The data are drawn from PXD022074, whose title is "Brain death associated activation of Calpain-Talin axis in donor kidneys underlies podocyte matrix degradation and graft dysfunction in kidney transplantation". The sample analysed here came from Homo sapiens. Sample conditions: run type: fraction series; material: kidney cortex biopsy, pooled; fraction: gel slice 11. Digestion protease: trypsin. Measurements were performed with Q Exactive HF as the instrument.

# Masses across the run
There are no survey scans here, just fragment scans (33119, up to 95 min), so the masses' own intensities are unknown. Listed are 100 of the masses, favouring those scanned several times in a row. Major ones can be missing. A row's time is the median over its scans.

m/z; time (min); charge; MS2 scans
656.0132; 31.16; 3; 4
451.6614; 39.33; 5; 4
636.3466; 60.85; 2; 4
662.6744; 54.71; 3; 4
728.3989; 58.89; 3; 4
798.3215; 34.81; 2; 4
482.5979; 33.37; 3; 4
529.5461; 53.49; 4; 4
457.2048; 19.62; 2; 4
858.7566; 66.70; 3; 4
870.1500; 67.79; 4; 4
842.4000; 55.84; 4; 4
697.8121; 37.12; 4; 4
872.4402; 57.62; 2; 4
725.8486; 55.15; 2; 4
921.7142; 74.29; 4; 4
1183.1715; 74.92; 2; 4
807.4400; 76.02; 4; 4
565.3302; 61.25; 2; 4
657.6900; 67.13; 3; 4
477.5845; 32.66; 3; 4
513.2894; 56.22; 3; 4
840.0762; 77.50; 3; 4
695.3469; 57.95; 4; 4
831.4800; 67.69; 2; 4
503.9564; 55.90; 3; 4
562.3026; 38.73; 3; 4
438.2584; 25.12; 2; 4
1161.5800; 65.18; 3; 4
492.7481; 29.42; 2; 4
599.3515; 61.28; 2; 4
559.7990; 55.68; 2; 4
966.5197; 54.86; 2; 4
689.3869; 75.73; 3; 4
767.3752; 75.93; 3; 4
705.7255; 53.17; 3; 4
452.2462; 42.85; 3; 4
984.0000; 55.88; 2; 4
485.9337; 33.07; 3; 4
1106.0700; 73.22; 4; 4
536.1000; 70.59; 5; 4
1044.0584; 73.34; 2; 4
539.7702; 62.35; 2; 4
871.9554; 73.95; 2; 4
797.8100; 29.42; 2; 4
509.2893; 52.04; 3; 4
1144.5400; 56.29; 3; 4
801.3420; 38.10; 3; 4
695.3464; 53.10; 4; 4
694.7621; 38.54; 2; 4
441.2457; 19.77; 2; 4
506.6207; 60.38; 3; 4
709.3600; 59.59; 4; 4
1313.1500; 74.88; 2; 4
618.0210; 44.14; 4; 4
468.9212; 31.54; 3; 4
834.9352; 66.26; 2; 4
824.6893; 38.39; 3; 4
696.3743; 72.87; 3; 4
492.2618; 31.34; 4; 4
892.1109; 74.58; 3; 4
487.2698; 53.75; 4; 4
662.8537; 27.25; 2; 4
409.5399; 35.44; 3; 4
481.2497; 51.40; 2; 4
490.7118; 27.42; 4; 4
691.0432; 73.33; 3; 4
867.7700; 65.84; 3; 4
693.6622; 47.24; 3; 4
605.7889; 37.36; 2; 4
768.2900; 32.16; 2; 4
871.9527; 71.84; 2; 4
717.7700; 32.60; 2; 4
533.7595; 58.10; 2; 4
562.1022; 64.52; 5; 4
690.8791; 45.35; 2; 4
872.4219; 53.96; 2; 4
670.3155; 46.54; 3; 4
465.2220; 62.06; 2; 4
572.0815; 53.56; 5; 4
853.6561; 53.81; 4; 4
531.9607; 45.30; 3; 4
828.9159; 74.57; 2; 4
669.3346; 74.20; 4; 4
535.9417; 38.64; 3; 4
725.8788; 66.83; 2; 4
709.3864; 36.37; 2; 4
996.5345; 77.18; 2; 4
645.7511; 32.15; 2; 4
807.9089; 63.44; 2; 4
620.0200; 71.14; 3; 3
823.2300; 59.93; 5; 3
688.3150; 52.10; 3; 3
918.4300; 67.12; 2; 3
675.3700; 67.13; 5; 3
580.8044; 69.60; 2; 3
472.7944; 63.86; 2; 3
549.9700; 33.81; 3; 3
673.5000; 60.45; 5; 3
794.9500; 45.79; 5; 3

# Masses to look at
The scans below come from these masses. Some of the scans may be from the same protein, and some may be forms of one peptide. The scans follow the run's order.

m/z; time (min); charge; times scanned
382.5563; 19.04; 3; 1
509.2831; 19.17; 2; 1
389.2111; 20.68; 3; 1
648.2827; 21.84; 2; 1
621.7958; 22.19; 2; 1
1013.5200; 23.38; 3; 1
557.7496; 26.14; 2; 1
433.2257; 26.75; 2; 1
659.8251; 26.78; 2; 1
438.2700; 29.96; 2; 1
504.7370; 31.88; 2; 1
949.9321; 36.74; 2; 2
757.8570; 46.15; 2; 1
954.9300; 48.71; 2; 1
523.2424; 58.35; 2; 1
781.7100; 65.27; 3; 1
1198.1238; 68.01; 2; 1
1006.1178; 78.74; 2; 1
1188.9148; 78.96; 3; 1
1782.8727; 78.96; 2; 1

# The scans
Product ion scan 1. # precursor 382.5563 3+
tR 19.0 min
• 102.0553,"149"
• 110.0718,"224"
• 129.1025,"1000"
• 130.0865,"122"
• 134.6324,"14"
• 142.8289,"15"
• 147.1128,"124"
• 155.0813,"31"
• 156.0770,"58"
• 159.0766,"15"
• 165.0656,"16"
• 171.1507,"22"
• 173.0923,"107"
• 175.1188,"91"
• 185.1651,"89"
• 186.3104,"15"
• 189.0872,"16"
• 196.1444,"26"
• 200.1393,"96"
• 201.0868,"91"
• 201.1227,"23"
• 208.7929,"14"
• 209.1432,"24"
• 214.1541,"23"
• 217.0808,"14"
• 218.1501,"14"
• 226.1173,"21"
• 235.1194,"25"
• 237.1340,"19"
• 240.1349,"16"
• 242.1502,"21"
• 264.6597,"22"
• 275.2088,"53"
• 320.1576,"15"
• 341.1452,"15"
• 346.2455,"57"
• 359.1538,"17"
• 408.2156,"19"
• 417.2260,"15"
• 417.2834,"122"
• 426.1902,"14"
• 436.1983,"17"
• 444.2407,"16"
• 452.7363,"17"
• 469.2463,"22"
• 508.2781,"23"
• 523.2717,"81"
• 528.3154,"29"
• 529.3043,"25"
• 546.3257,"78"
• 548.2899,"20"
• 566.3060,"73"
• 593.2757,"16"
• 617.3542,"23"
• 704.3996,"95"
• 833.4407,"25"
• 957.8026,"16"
Plausible peptides:
1. IKAESAEAAKK (99%)
Protein: Guanylate-binding protein 2 (GBP2, P32456)
Fragment assignments: imm E 102.0553, y1-H2O 129.1025, y1-NH3 130.0865, y1 147.1128, y4²⁺ 209.1432, y5-H2O²⁺ 264.6597, y2 275.2088, y3 346.2455, y8-H2O²⁺ 408.2156, y8²⁺ 417.2260, y4 417.2834, y9²⁺ 452.7363, y10-NH3²⁺ 508.2781, y5-H2O 528.3154, b5 529.3043, y5 546.3257, y6 617.3542, y7 704.3996, y8 833.4407

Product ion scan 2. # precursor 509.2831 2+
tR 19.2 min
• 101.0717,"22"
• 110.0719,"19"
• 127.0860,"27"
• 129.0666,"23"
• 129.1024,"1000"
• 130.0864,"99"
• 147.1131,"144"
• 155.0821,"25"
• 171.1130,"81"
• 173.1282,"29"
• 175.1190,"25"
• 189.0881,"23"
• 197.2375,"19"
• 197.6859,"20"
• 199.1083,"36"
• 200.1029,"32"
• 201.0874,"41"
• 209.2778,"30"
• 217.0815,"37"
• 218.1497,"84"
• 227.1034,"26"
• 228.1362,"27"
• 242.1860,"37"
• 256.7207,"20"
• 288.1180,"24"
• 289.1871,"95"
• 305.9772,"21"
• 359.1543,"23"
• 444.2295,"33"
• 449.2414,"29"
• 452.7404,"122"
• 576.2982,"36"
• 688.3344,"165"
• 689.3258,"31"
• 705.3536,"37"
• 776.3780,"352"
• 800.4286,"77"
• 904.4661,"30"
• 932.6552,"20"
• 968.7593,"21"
Compared with scan 1, the neutral mass is about 128.10 Da lighter. The peaks in common include scan 1's y1. Moved by the same mass: scan 1's y3 to 218.1497 (y2 here), y4 to 289.1871 (y3 here), y7 to 576.2982 (y6 here).
Plausible peptides:
1. IKAESAEAAK (99%)
Protein: Guanylate-binding protein 2 (GBP2, P32456)
Fragment assignments: y1-H2O 129.1024, y1-NH3 130.0864, y1 147.1131, y2 218.1497, b2 242.1860, int(AES) 288.1180, y3 289.1871, int(AESA) 359.1543, y9-NH3²⁺ 444.2295, y9²⁺ 452.7404, y6 576.2982, y8 776.3780, y9 904.4661

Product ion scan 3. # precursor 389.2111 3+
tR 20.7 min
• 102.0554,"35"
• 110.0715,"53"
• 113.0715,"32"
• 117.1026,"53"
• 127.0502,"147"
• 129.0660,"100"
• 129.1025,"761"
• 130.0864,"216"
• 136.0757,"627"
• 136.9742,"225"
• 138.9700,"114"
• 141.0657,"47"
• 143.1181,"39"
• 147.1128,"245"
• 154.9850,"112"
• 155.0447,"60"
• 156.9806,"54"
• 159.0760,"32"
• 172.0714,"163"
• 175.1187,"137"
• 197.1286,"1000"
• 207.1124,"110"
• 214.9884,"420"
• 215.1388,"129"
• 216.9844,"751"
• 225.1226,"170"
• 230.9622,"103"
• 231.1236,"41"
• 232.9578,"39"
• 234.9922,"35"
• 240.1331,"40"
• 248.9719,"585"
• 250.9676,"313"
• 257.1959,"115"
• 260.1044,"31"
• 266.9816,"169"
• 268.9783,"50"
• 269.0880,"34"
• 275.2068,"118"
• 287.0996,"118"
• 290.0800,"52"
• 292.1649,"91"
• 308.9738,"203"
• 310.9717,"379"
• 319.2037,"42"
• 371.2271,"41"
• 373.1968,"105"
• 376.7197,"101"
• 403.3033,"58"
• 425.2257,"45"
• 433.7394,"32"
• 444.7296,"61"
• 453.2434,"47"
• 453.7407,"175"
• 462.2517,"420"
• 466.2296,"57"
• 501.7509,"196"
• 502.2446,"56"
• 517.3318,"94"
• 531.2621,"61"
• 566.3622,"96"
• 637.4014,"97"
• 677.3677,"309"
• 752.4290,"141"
Plausible peptides:
1. ELGNDAYKKK (99%)
Protein: Stress-induced-phosphoprotein 1 (STIP1, P31948)
Fragment assignments: a1 102.0554, y1-H2O 129.1025, y1-NH3 130.0864, imm Y 136.0757, y1 147.1128, a2 215.1388, b2-H2O 225.1226, y2-H2O 257.1959, y2 275.2068, int(GND) 287.0996, y5²⁺ 319.2037, y6²⁺ 376.7197, y3 403.3033, y7-NH3²⁺ 425.2257, y7²⁺ 433.7394, y8-H2O²⁺ 453.2434, y8-NH3²⁺ 453.7407, y8²⁺ 462.2517, b9-NH3²⁺ 501.7509, y4 566.3622, y5 637.4014, y6 752.4290

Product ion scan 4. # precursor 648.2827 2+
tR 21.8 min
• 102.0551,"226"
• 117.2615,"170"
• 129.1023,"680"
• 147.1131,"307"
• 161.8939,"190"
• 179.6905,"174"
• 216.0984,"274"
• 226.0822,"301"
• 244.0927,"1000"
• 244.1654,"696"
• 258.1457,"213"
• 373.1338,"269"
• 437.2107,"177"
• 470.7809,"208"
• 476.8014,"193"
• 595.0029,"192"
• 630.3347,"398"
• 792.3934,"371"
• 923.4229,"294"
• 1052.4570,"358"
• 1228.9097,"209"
Plausible peptides:
1. NEEMMEQKEK (90%)
Protein: Guanylate-binding protein 2 (GBP2, P32456)
Fragment assignments: imm E 102.0551, y1-H2O 129.1023, y1 147.1131, a2 216.0984, b2-H2O 226.0822, b2 244.0927, y2-H2O 258.1457, b3 373.1338, y6 792.3934, y7 923.4229, y8 1052.4570

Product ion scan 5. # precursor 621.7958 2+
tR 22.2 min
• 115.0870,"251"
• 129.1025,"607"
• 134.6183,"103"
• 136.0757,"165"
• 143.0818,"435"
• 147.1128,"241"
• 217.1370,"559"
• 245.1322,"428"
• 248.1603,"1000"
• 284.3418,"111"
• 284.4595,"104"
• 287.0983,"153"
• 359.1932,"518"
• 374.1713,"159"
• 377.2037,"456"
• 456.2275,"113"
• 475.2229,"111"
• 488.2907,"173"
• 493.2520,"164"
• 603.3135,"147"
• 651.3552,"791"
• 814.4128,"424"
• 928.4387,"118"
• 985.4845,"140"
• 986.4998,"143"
Plausible peptides:
1. AADGNYYNARK (99%)
Protein: D-glutamate cyclase, mitochondrial (DGLUCY, Q7Z3D6)
Fragment assignments: a2 115.0870, y1-H2O 129.1025, imm Y 136.0757, b2 143.0818, y1 147.1128, int(DGN) 287.0983, y7-NH3²⁺ 456.2275, y4 488.2907, y8²⁺ 493.2520, y5 651.3552, y6 814.4128, y8 985.4845

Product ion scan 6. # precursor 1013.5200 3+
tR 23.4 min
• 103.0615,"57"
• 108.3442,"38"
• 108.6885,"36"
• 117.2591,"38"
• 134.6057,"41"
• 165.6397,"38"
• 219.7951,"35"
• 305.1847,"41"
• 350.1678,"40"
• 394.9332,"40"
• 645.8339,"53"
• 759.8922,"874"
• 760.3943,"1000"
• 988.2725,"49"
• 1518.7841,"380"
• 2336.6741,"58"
Plausible peptides: unknown

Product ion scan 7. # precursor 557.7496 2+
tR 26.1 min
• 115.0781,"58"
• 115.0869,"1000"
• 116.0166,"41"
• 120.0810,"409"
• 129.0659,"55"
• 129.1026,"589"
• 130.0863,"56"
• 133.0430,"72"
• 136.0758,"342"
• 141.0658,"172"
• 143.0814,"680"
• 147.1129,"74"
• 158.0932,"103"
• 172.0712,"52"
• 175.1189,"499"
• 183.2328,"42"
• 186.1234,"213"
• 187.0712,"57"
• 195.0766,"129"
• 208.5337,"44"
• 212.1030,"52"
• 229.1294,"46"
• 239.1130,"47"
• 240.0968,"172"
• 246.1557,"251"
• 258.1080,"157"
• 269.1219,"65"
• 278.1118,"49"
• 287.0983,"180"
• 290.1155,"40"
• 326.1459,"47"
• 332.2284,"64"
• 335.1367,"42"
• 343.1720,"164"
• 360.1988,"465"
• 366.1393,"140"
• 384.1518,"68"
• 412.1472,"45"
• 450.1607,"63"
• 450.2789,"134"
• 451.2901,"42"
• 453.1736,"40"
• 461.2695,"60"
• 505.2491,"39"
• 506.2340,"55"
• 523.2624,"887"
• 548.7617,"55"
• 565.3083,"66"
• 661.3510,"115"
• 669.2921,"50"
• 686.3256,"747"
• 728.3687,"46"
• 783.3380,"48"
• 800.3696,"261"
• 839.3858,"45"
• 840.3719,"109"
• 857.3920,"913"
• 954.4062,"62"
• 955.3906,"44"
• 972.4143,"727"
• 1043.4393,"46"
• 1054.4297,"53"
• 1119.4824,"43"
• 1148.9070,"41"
Relative to scan 5, the neutral mass is about 128.09 Da lighter. The peaks in common include that scan's b2. Moved by the same mass: scan 5's y4 to 360.1988 (y3 here), y5 to 523.2624 (y4 here), y6 to 686.3256 (y5 here), y8 to 857.3920 (y7 here).
Plausible peptides:
1. AADGNYYNAR (99%)
Protein: D-glutamate cyclase, mitochondrial (DGLUCY, Q7Z3D6)
Fragment assignments: a2 115.0869, imm Y 136.0758, b2 143.0814, y1-NH3 158.0932, int(GN) 172.0712, y1 175.1189, int(AD) 187.0712, y2-NH3 229.1294, b3-H2O 240.0968, y2 246.1557, b3 258.1080, int(NY) 278.1118, int(DGN) 287.0983, int(GNY) 335.1367, y3-NH3 343.1720, y3 360.1988, b5-NH3 412.1472, int(DGNY) 450.1607, y4-H2O 505.2491, y4-NH3 506.2340, y4 523.2624, y5-NH3 669.2921, y5 686.3256, y6-NH3 783.3380, y6 800.3696, y7 857.3920, y8-H2O 954.4062, y8-NH3 955.3906, y8 972.4143

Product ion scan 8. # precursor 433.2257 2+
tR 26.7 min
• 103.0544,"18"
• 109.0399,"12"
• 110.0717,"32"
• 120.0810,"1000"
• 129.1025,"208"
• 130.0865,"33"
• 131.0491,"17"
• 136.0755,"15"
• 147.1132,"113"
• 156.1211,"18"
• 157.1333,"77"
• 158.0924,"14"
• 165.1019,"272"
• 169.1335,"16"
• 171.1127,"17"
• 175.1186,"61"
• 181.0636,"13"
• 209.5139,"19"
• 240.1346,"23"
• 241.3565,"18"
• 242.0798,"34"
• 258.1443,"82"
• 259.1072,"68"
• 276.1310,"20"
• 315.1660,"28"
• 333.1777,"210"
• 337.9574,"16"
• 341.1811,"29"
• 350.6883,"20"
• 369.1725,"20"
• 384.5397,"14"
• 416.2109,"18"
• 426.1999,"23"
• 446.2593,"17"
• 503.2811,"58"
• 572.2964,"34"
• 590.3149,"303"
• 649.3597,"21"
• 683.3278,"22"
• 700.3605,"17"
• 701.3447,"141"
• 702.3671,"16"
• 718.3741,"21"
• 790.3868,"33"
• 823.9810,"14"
Plausible peptides:
1. FQSGIGEK (99%)
Protein: Peroxisomal carnitine O-octanoyltransferase (CROT, Q9UKG9)
Fragment assignments: imm F 120.0810, y1-H2O 129.1025, y1-NH3 130.0865, y1 147.1132, int(GI) 171.1127, y2-H2O 258.1443, b2-NH3 259.1072, b2 276.1310, y3-H2O 315.1660, y3 333.1777, y7-H2O²⁺ 350.6883, y4 446.2593, y5 503.2811, y6 590.3149, y7-H2O 700.3605, y7-NH3 701.3447, y7 718.3741

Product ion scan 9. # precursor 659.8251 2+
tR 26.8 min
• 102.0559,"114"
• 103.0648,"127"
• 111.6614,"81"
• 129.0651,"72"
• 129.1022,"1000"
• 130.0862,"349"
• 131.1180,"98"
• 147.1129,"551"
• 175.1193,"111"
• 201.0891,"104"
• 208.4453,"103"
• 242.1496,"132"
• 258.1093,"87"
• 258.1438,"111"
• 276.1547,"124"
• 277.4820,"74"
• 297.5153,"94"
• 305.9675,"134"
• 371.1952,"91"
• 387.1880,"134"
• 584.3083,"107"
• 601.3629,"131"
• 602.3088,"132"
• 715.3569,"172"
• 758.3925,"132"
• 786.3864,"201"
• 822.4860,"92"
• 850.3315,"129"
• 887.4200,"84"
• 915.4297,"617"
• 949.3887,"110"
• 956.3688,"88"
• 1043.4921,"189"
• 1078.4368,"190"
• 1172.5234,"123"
Plausible peptides:
1. DRAQLMAEQEK (99%)
Protein: Guanylate-binding protein 2 (GBP2, P32456)
Fragment assignments: imm E 102.0559, y1-H2O 129.1022, y1-NH3 130.0862, y1 147.1129, int(QL) 242.1496, int(EQ) 258.1093, y2-H2O 258.1438, y2 276.1547, y3-NH3 387.1880, b5 584.3083, y10²⁺ 602.3088, b6 715.3569, a7 758.3925, b7 786.3864, b8 915.4297, b9 1043.4921, b10 1172.5234

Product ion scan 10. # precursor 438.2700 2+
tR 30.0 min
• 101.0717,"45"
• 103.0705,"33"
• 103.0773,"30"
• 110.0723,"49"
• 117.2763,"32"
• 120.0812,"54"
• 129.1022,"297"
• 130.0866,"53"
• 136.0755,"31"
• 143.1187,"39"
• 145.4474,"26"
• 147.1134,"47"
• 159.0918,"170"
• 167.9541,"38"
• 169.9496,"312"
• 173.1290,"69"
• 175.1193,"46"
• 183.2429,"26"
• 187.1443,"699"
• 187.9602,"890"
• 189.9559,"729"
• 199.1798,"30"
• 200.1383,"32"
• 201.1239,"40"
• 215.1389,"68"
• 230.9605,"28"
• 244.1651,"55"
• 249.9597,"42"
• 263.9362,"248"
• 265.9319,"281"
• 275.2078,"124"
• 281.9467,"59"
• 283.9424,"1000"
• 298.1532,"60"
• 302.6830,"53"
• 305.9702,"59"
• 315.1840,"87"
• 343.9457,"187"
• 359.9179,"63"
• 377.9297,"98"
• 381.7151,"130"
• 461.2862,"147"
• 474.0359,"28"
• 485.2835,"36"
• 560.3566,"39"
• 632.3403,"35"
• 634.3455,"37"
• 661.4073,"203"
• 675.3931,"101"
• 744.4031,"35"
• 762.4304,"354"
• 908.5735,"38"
Plausible peptides:
1. TLTVWKK (90%)
Protein: Interferon-induced, double-stranded RNA-activated protein kinase (EIF2AK2, P19525)
Fragment assignments: y1-H2O 129.1022, y1-NH3 130.0866, y1 147.1134, imm W 159.0918, a2 187.1443, b2 215.1389, y2 275.2078, y3 461.2862, y4 560.3566, y5 661.4073

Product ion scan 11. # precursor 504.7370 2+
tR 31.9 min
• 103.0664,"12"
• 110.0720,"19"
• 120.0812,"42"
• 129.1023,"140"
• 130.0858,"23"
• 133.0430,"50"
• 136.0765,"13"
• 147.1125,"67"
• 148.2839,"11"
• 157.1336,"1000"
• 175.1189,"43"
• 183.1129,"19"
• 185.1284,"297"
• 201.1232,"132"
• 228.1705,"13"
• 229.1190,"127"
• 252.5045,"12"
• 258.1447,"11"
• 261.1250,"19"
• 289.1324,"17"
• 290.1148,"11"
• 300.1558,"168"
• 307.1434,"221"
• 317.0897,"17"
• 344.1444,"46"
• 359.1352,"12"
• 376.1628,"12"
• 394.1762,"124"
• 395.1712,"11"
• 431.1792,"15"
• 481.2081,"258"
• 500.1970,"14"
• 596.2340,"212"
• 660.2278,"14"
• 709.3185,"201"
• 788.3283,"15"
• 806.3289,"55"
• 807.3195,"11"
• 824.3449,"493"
Plausible peptides:
1. ALDLDSSC[+57.0215]K (99%)
Protein: Stress-induced-phosphoprotein 1 (STIP1, P31948)
Fragment assignments: y1-H2O 129.1023, y1-NH3 130.0858, imm C(cam) 133.0430, y1 147.1125, a2 157.1336, b2 185.1284, int(LD-CO) 201.1232, int(LD) 229.1190, y2-H2O 289.1324, y2-NH3 290.1148, b3 300.1558, y2 307.1434, int(DLD) 344.1444, y3-H2O 376.1628, y3 394.1762, int(DLDS) 431.1792, y4 481.2081, y5 596.2340, y6 709.3185, y7-H2O 806.3289, y7-NH3 807.3195, y7 824.3449

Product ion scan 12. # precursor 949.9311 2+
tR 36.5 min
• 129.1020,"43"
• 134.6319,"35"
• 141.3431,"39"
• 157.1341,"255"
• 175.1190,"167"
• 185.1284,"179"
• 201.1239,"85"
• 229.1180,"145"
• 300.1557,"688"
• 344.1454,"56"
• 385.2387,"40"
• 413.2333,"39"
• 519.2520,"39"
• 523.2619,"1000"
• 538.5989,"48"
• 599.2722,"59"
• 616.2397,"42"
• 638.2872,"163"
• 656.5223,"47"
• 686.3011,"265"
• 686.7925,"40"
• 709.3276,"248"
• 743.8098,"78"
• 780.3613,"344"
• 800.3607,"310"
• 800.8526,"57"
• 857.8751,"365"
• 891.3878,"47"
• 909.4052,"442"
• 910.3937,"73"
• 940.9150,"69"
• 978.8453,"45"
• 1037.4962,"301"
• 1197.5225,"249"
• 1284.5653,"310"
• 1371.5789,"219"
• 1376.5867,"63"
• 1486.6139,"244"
Relative to scan 11, this peptide measures about 890.39 Da heavier. Recurring here: scan 11's b2 and b3. Shifted by that mass: that scan's y1 to 1037.4962 (y9 here), y2 to 1197.5225 (y10 here), y3 to 1284.5653 (y11 here), y4 to 1371.5789 (y12 here), y5 to 1486.6139 (y13 here).
Plausible peptides:
1. ALDLDSSC[+57.0215]KEAADGYQR (99%)
Protein: Stress-induced-phosphoprotein 1 (STIP1, P31948)
Fragment assignments: a2 157.1341, y1 175.1190, b2 185.1284, int(LD-CO) 201.1239, int(LD) 229.1180, b3 300.1557, int(DLD) 344.1454, b4 413.2333, y9²⁺ 519.2520, y4 523.2619, y10²⁺ 599.2722, y5 638.2872, y12²⁺ 686.3011, y6 709.3276, y13²⁺ 743.8098, y7 780.3613, y14²⁺ 800.3607, y15²⁺ 857.8751, y8-H2O 891.3878, y8 909.4052, prec-H2O²⁺ 940.9150, y9 1037.4962, y10 1197.5225, y11 1284.5653, y12 1371.5789, b13 1376.5867, y13 1486.6139

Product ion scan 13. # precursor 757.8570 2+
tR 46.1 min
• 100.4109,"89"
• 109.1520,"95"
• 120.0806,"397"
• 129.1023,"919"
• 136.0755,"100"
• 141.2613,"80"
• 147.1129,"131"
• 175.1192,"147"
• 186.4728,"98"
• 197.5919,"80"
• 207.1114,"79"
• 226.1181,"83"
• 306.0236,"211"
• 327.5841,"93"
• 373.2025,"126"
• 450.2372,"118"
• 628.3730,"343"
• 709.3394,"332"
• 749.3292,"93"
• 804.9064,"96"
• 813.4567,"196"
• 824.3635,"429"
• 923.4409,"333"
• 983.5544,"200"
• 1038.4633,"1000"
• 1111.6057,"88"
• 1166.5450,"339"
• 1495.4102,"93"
Plausible peptides:
1. NSFKDVDQMFQR (99%)
Protein: Guanylate-binding protein 2 (GBP2, P32456)
Fragment assignments: imm F 120.0806, y1 175.1192, y3 450.2372, y5 709.3394, prec-NH3²⁺ 749.3292, y6 824.3635, y7 923.4409, y8 1038.4633, y9 1166.5450

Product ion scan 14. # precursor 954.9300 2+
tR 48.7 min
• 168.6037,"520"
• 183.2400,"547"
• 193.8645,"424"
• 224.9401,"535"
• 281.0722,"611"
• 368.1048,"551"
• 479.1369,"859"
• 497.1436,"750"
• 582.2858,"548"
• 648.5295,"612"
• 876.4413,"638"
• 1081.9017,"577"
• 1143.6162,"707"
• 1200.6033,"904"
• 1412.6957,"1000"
Plausible peptides:
1. C[+39.9949]HSEPDGPGIAALTSEER (40%)
Protein: Peroxisomal carnitine O-octanoyltransferase (CROT, Q9UKG9), if the peptide is right
Fragment assignments: b2 281.0722, b3 368.1048, b4-H2O 479.1369, b4 497.1436, y8 876.4413, y11 1143.6162, y12 1200.6033, y14 1412.6957

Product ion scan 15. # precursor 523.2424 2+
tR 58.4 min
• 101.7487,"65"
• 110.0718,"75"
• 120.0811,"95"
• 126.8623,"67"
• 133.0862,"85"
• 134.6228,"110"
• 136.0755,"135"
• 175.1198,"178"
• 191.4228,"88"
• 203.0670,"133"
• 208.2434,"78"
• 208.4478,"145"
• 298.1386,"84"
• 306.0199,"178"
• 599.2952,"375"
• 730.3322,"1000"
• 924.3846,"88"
Plausible peptides:
1. DSIMNYFR (99%)
Protein: Peroxisomal carnitine O-octanoyltransferase (CROT, Q9UKG9)
Fragment assignments: imm F 120.0811, imm Y 136.0755, y1 175.1198, b2 203.0670, b3-H2O 298.1386, y4 599.2952, y5 730.3322

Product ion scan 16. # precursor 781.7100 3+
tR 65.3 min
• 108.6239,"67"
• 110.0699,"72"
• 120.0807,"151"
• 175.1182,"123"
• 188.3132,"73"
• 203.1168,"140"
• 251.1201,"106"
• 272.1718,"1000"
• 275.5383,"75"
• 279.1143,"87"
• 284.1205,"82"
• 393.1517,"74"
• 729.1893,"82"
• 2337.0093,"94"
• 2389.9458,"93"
Plausible peptides:
1. FMNPFNMPNLYQKLESDPR via the M+2 peak (45%)
2. FMNPFN[+0.9840]MPNLYQKLESDPR via the M+1 peak (5%)
The extra dalton could be deamidation or an isotope peak.
Protein: Stress-induced-phosphoprotein 1 (STIP1, P31948), if the peptide is right
Fragment assignments (best match): imm F 120.0807, y1 175.1182, a2 251.1201, y2 272.1718, b2 279.1143, b3 393.1517

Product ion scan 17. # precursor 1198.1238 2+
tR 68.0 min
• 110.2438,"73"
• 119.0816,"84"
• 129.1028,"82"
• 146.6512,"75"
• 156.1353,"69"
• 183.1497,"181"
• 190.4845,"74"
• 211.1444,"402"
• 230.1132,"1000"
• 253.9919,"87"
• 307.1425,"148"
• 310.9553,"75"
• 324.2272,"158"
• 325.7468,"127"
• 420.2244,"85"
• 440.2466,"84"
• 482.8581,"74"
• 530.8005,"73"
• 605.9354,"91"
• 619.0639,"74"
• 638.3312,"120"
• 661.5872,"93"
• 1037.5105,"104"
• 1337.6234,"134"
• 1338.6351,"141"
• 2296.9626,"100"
Plausible peptides:
1. TQIPILTYQGGSVEAAQAFLC[+57.0215]K (90%)
Protein: D-glutamate cyclase, mitochondrial (DGLUCY, Q7Z3D6)
Fragment assignments: y1-H2O 129.1028, int(IP-CO) 183.1497, int(IP) 211.1444, b2 230.1132, y2 307.1425, int(IPI) 324.2272, y3 420.2244, b4 440.2466, y5 638.3312, y9 1037.5105

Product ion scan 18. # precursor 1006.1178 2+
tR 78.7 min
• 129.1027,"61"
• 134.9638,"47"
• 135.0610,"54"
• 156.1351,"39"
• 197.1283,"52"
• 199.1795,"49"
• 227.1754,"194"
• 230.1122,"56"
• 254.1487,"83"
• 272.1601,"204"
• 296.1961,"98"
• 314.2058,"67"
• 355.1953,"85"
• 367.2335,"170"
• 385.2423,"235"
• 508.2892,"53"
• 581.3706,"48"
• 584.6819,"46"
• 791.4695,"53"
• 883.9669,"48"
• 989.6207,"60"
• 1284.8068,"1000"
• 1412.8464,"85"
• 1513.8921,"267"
Plausible peptides:
1. ILSAITQPVVVVAIVGLYR (99%)
Protein: Guanylate-binding protein 2 (GBP2, P32456) (or a close relative)
Fragment assignments: int(PV) 197.1283, a2 199.1795, b2 227.1754, int(TQ) 230.1122, int(LSA-H2O) 254.1487, int(LSA) 272.1601, b3-H2O 296.1961, b3 314.2058, b4-H2O 367.2335, b4 385.2423, y4 508.2892, b6-H2O 581.3706, y7 791.4695, y9 989.6207, y12 1284.8068, y13 1412.8464, y14 1513.8921

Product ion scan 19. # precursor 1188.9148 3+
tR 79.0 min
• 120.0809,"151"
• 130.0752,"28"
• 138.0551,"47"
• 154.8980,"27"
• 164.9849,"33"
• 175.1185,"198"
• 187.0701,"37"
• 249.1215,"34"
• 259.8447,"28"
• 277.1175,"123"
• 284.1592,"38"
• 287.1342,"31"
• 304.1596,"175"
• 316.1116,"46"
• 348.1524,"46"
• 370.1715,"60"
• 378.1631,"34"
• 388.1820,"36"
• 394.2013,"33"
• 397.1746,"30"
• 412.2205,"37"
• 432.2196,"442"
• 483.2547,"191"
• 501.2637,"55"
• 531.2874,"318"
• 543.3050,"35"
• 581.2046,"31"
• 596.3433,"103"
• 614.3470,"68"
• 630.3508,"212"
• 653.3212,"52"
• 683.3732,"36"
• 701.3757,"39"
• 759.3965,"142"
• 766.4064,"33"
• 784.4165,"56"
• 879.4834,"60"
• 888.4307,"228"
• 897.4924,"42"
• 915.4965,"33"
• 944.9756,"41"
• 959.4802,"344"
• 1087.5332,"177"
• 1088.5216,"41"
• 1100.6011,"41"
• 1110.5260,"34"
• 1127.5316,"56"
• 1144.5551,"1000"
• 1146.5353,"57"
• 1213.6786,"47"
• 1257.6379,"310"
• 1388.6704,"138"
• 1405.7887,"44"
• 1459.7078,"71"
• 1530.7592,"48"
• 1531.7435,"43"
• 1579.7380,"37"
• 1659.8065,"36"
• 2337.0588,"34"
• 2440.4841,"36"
Plausible peptides:
1. ASGATILSTLANLEGEETFEAAMLGQAEEVVQER (99%)
Protein: T-complex protein 1 subunit alpha (TCP1, P17987)
Fragment assignments: imm F 120.0809, y1 175.1185, int(EG) 187.0701, int(TF) 249.1215, int(FE) 277.1175, b4 287.1342, y2 304.1596, int(EGE) 316.1116, int(FEA) 348.1524, b5-H2O 370.1715, int(ETF) 378.1631, b5 388.1820, y3 432.2196, b6-H2O 483.2547, b6 501.2637, y4 531.2874, b7-H2O 596.3433, b7 614.3470, y5 630.3508, b8-H2O 683.3732, b8 701.3757, y6 759.3965, b9-H2O 784.4165, y7 888.4307, b10-H2O 897.4924, b10 915.4965, y8 959.4802, y9 1087.5332, b12 1100.6011, y10-NH3 1127.5316, y10 1144.5551, b13 1213.6786, y11 1257.6379, y12 1388.6704, y13 1459.7078, y14 1530.7592, y15 1659.8065

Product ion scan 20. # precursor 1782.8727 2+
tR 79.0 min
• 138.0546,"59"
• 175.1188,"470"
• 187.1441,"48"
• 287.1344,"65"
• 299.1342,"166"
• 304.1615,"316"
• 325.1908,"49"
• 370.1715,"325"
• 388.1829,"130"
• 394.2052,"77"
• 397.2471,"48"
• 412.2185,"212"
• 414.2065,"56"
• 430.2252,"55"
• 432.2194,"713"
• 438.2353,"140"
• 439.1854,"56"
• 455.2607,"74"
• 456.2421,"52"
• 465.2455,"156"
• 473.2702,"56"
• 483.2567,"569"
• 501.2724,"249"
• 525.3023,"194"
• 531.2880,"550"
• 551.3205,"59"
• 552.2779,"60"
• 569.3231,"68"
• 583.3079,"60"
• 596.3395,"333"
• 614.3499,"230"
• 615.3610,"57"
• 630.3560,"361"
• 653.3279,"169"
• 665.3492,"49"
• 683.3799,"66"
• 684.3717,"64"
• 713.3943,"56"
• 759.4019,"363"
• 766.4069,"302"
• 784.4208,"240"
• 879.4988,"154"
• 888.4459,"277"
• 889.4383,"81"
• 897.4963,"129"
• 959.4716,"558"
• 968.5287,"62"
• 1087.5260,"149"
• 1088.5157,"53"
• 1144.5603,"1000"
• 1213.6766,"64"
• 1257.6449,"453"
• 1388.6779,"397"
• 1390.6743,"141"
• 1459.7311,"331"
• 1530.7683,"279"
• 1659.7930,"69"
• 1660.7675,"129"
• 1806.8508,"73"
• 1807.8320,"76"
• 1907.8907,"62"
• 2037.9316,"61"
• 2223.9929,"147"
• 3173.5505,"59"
Same neutral mass as scan 19, in a different charge state and at about the same time. Shared peaks include scan 19's y8, y9, y10, y11, y12, y13, y14 and y15.
Plausible peptides:
1. ASGATILSTLANLEGEETFEAAMLGQAEEVVQER (99%)
Protein: T-complex protein 1 subunit alpha (TCP1, P17987)
Fragment assignments: y1 175.1188, b4 287.1344, y2 304.1615, b5-H2O 370.1715, b5 388.1829, y3-H2O 414.2065, y3 432.2194, int(EVVQ) 456.2421, a6 473.2702, b6-H2O 483.2567, b6 501.2724, y4 531.2880, b7-H2O 596.3395, b7 614.3499, y5 630.3560, b8-H2O 683.3799, y6 759.4019, b9-H2O 784.4208, y7 888.4459, b10-H2O 897.4963, y8 959.4716, b11-H2O 968.5287, y9 1087.5260, y10 1144.5603, b13 1213.6766, y11 1257.6449, y12 1388.6779, y13 1459.7311, y14 1530.7683, y15 1659.7930, y16 1806.8508, y17 1907.8907

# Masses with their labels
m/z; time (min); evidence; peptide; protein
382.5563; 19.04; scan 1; IKAESAEAAKK; GBP2
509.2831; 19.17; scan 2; IKAESAEAAK; GBP2
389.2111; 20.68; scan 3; ELGNDAYKKK; STIP1
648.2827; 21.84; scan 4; NEEMMEQKEK; GBP2
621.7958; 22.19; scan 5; AADGNYYNARK; DGLUCY
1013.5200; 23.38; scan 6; unassigned; -
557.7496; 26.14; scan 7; AADGNYYNAR; DGLUCY
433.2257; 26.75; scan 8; FQSGIGEK; CROT
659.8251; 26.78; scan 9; DRAQLMAEQEK; GBP2
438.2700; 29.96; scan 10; TLTVWKK; EIF2AK2
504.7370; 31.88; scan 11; ALDLDSSC[+57.0215]K; STIP1
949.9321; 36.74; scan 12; ALDLDSSC[+57.0215]KEAADGYQR; STIP1
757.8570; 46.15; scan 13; NSFKDVDQMFQR; GBP2
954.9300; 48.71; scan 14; C[+39.9949]HSEPDGPGIAALTSEER (only a guess); CROT, if the peptide is right
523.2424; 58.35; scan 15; DSIMNYFR; CROT
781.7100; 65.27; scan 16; FMNPFNMPNLYQKLESDPR via the M+2 peak (only a guess); STIP1, if the peptide is right
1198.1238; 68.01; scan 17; TQIPILTYQGGSVEAAQAFLC[+57.0215]K; DGLUCY
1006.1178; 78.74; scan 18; ILSAITQPVVVVAIVGLYR; GBP2 (or a close relative)
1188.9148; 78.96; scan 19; ASGATILSTLANLEGEETFEAAMLGQAEEVVQER; TCP1
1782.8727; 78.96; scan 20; ASGATILSTLANLEGEETFEAAMLGQAEEVVQER; TCP1

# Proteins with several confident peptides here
- Scans 1, 2, 4, 9, 13 and 18: 6 peptides of Guanylate-binding protein 2 (GBP2, P32456). These scans cover residues 30-48, 369-380, 492-502, 511-520 and 536-546 of its 591 residues. 1 of the peptides could also come from a close relative.
- Scans 3, 11 and 12: 3 peptides of Stress-induced-phosphoprotein 1 (STIP1, P31948). These scans cover residues 230-239 and 454-470 of its 543 residues. Scan 16 may belong here too.
- Scans 5, 7 and 17: 3 peptides of D-glutamate cyclase, mitochondrial (DGLUCY, Q7Z3D6). These scans cover residues 398-419 and 440-450 of its 616 residues.
- Scans 8 and 15: 2 peptides of Peroxisomal carnitine O-octanoyltransferase (CROT, Q9UKG9). These scans cover residues 58-65 and 174-181 of its 612 residues. Scan 14 may belong here too.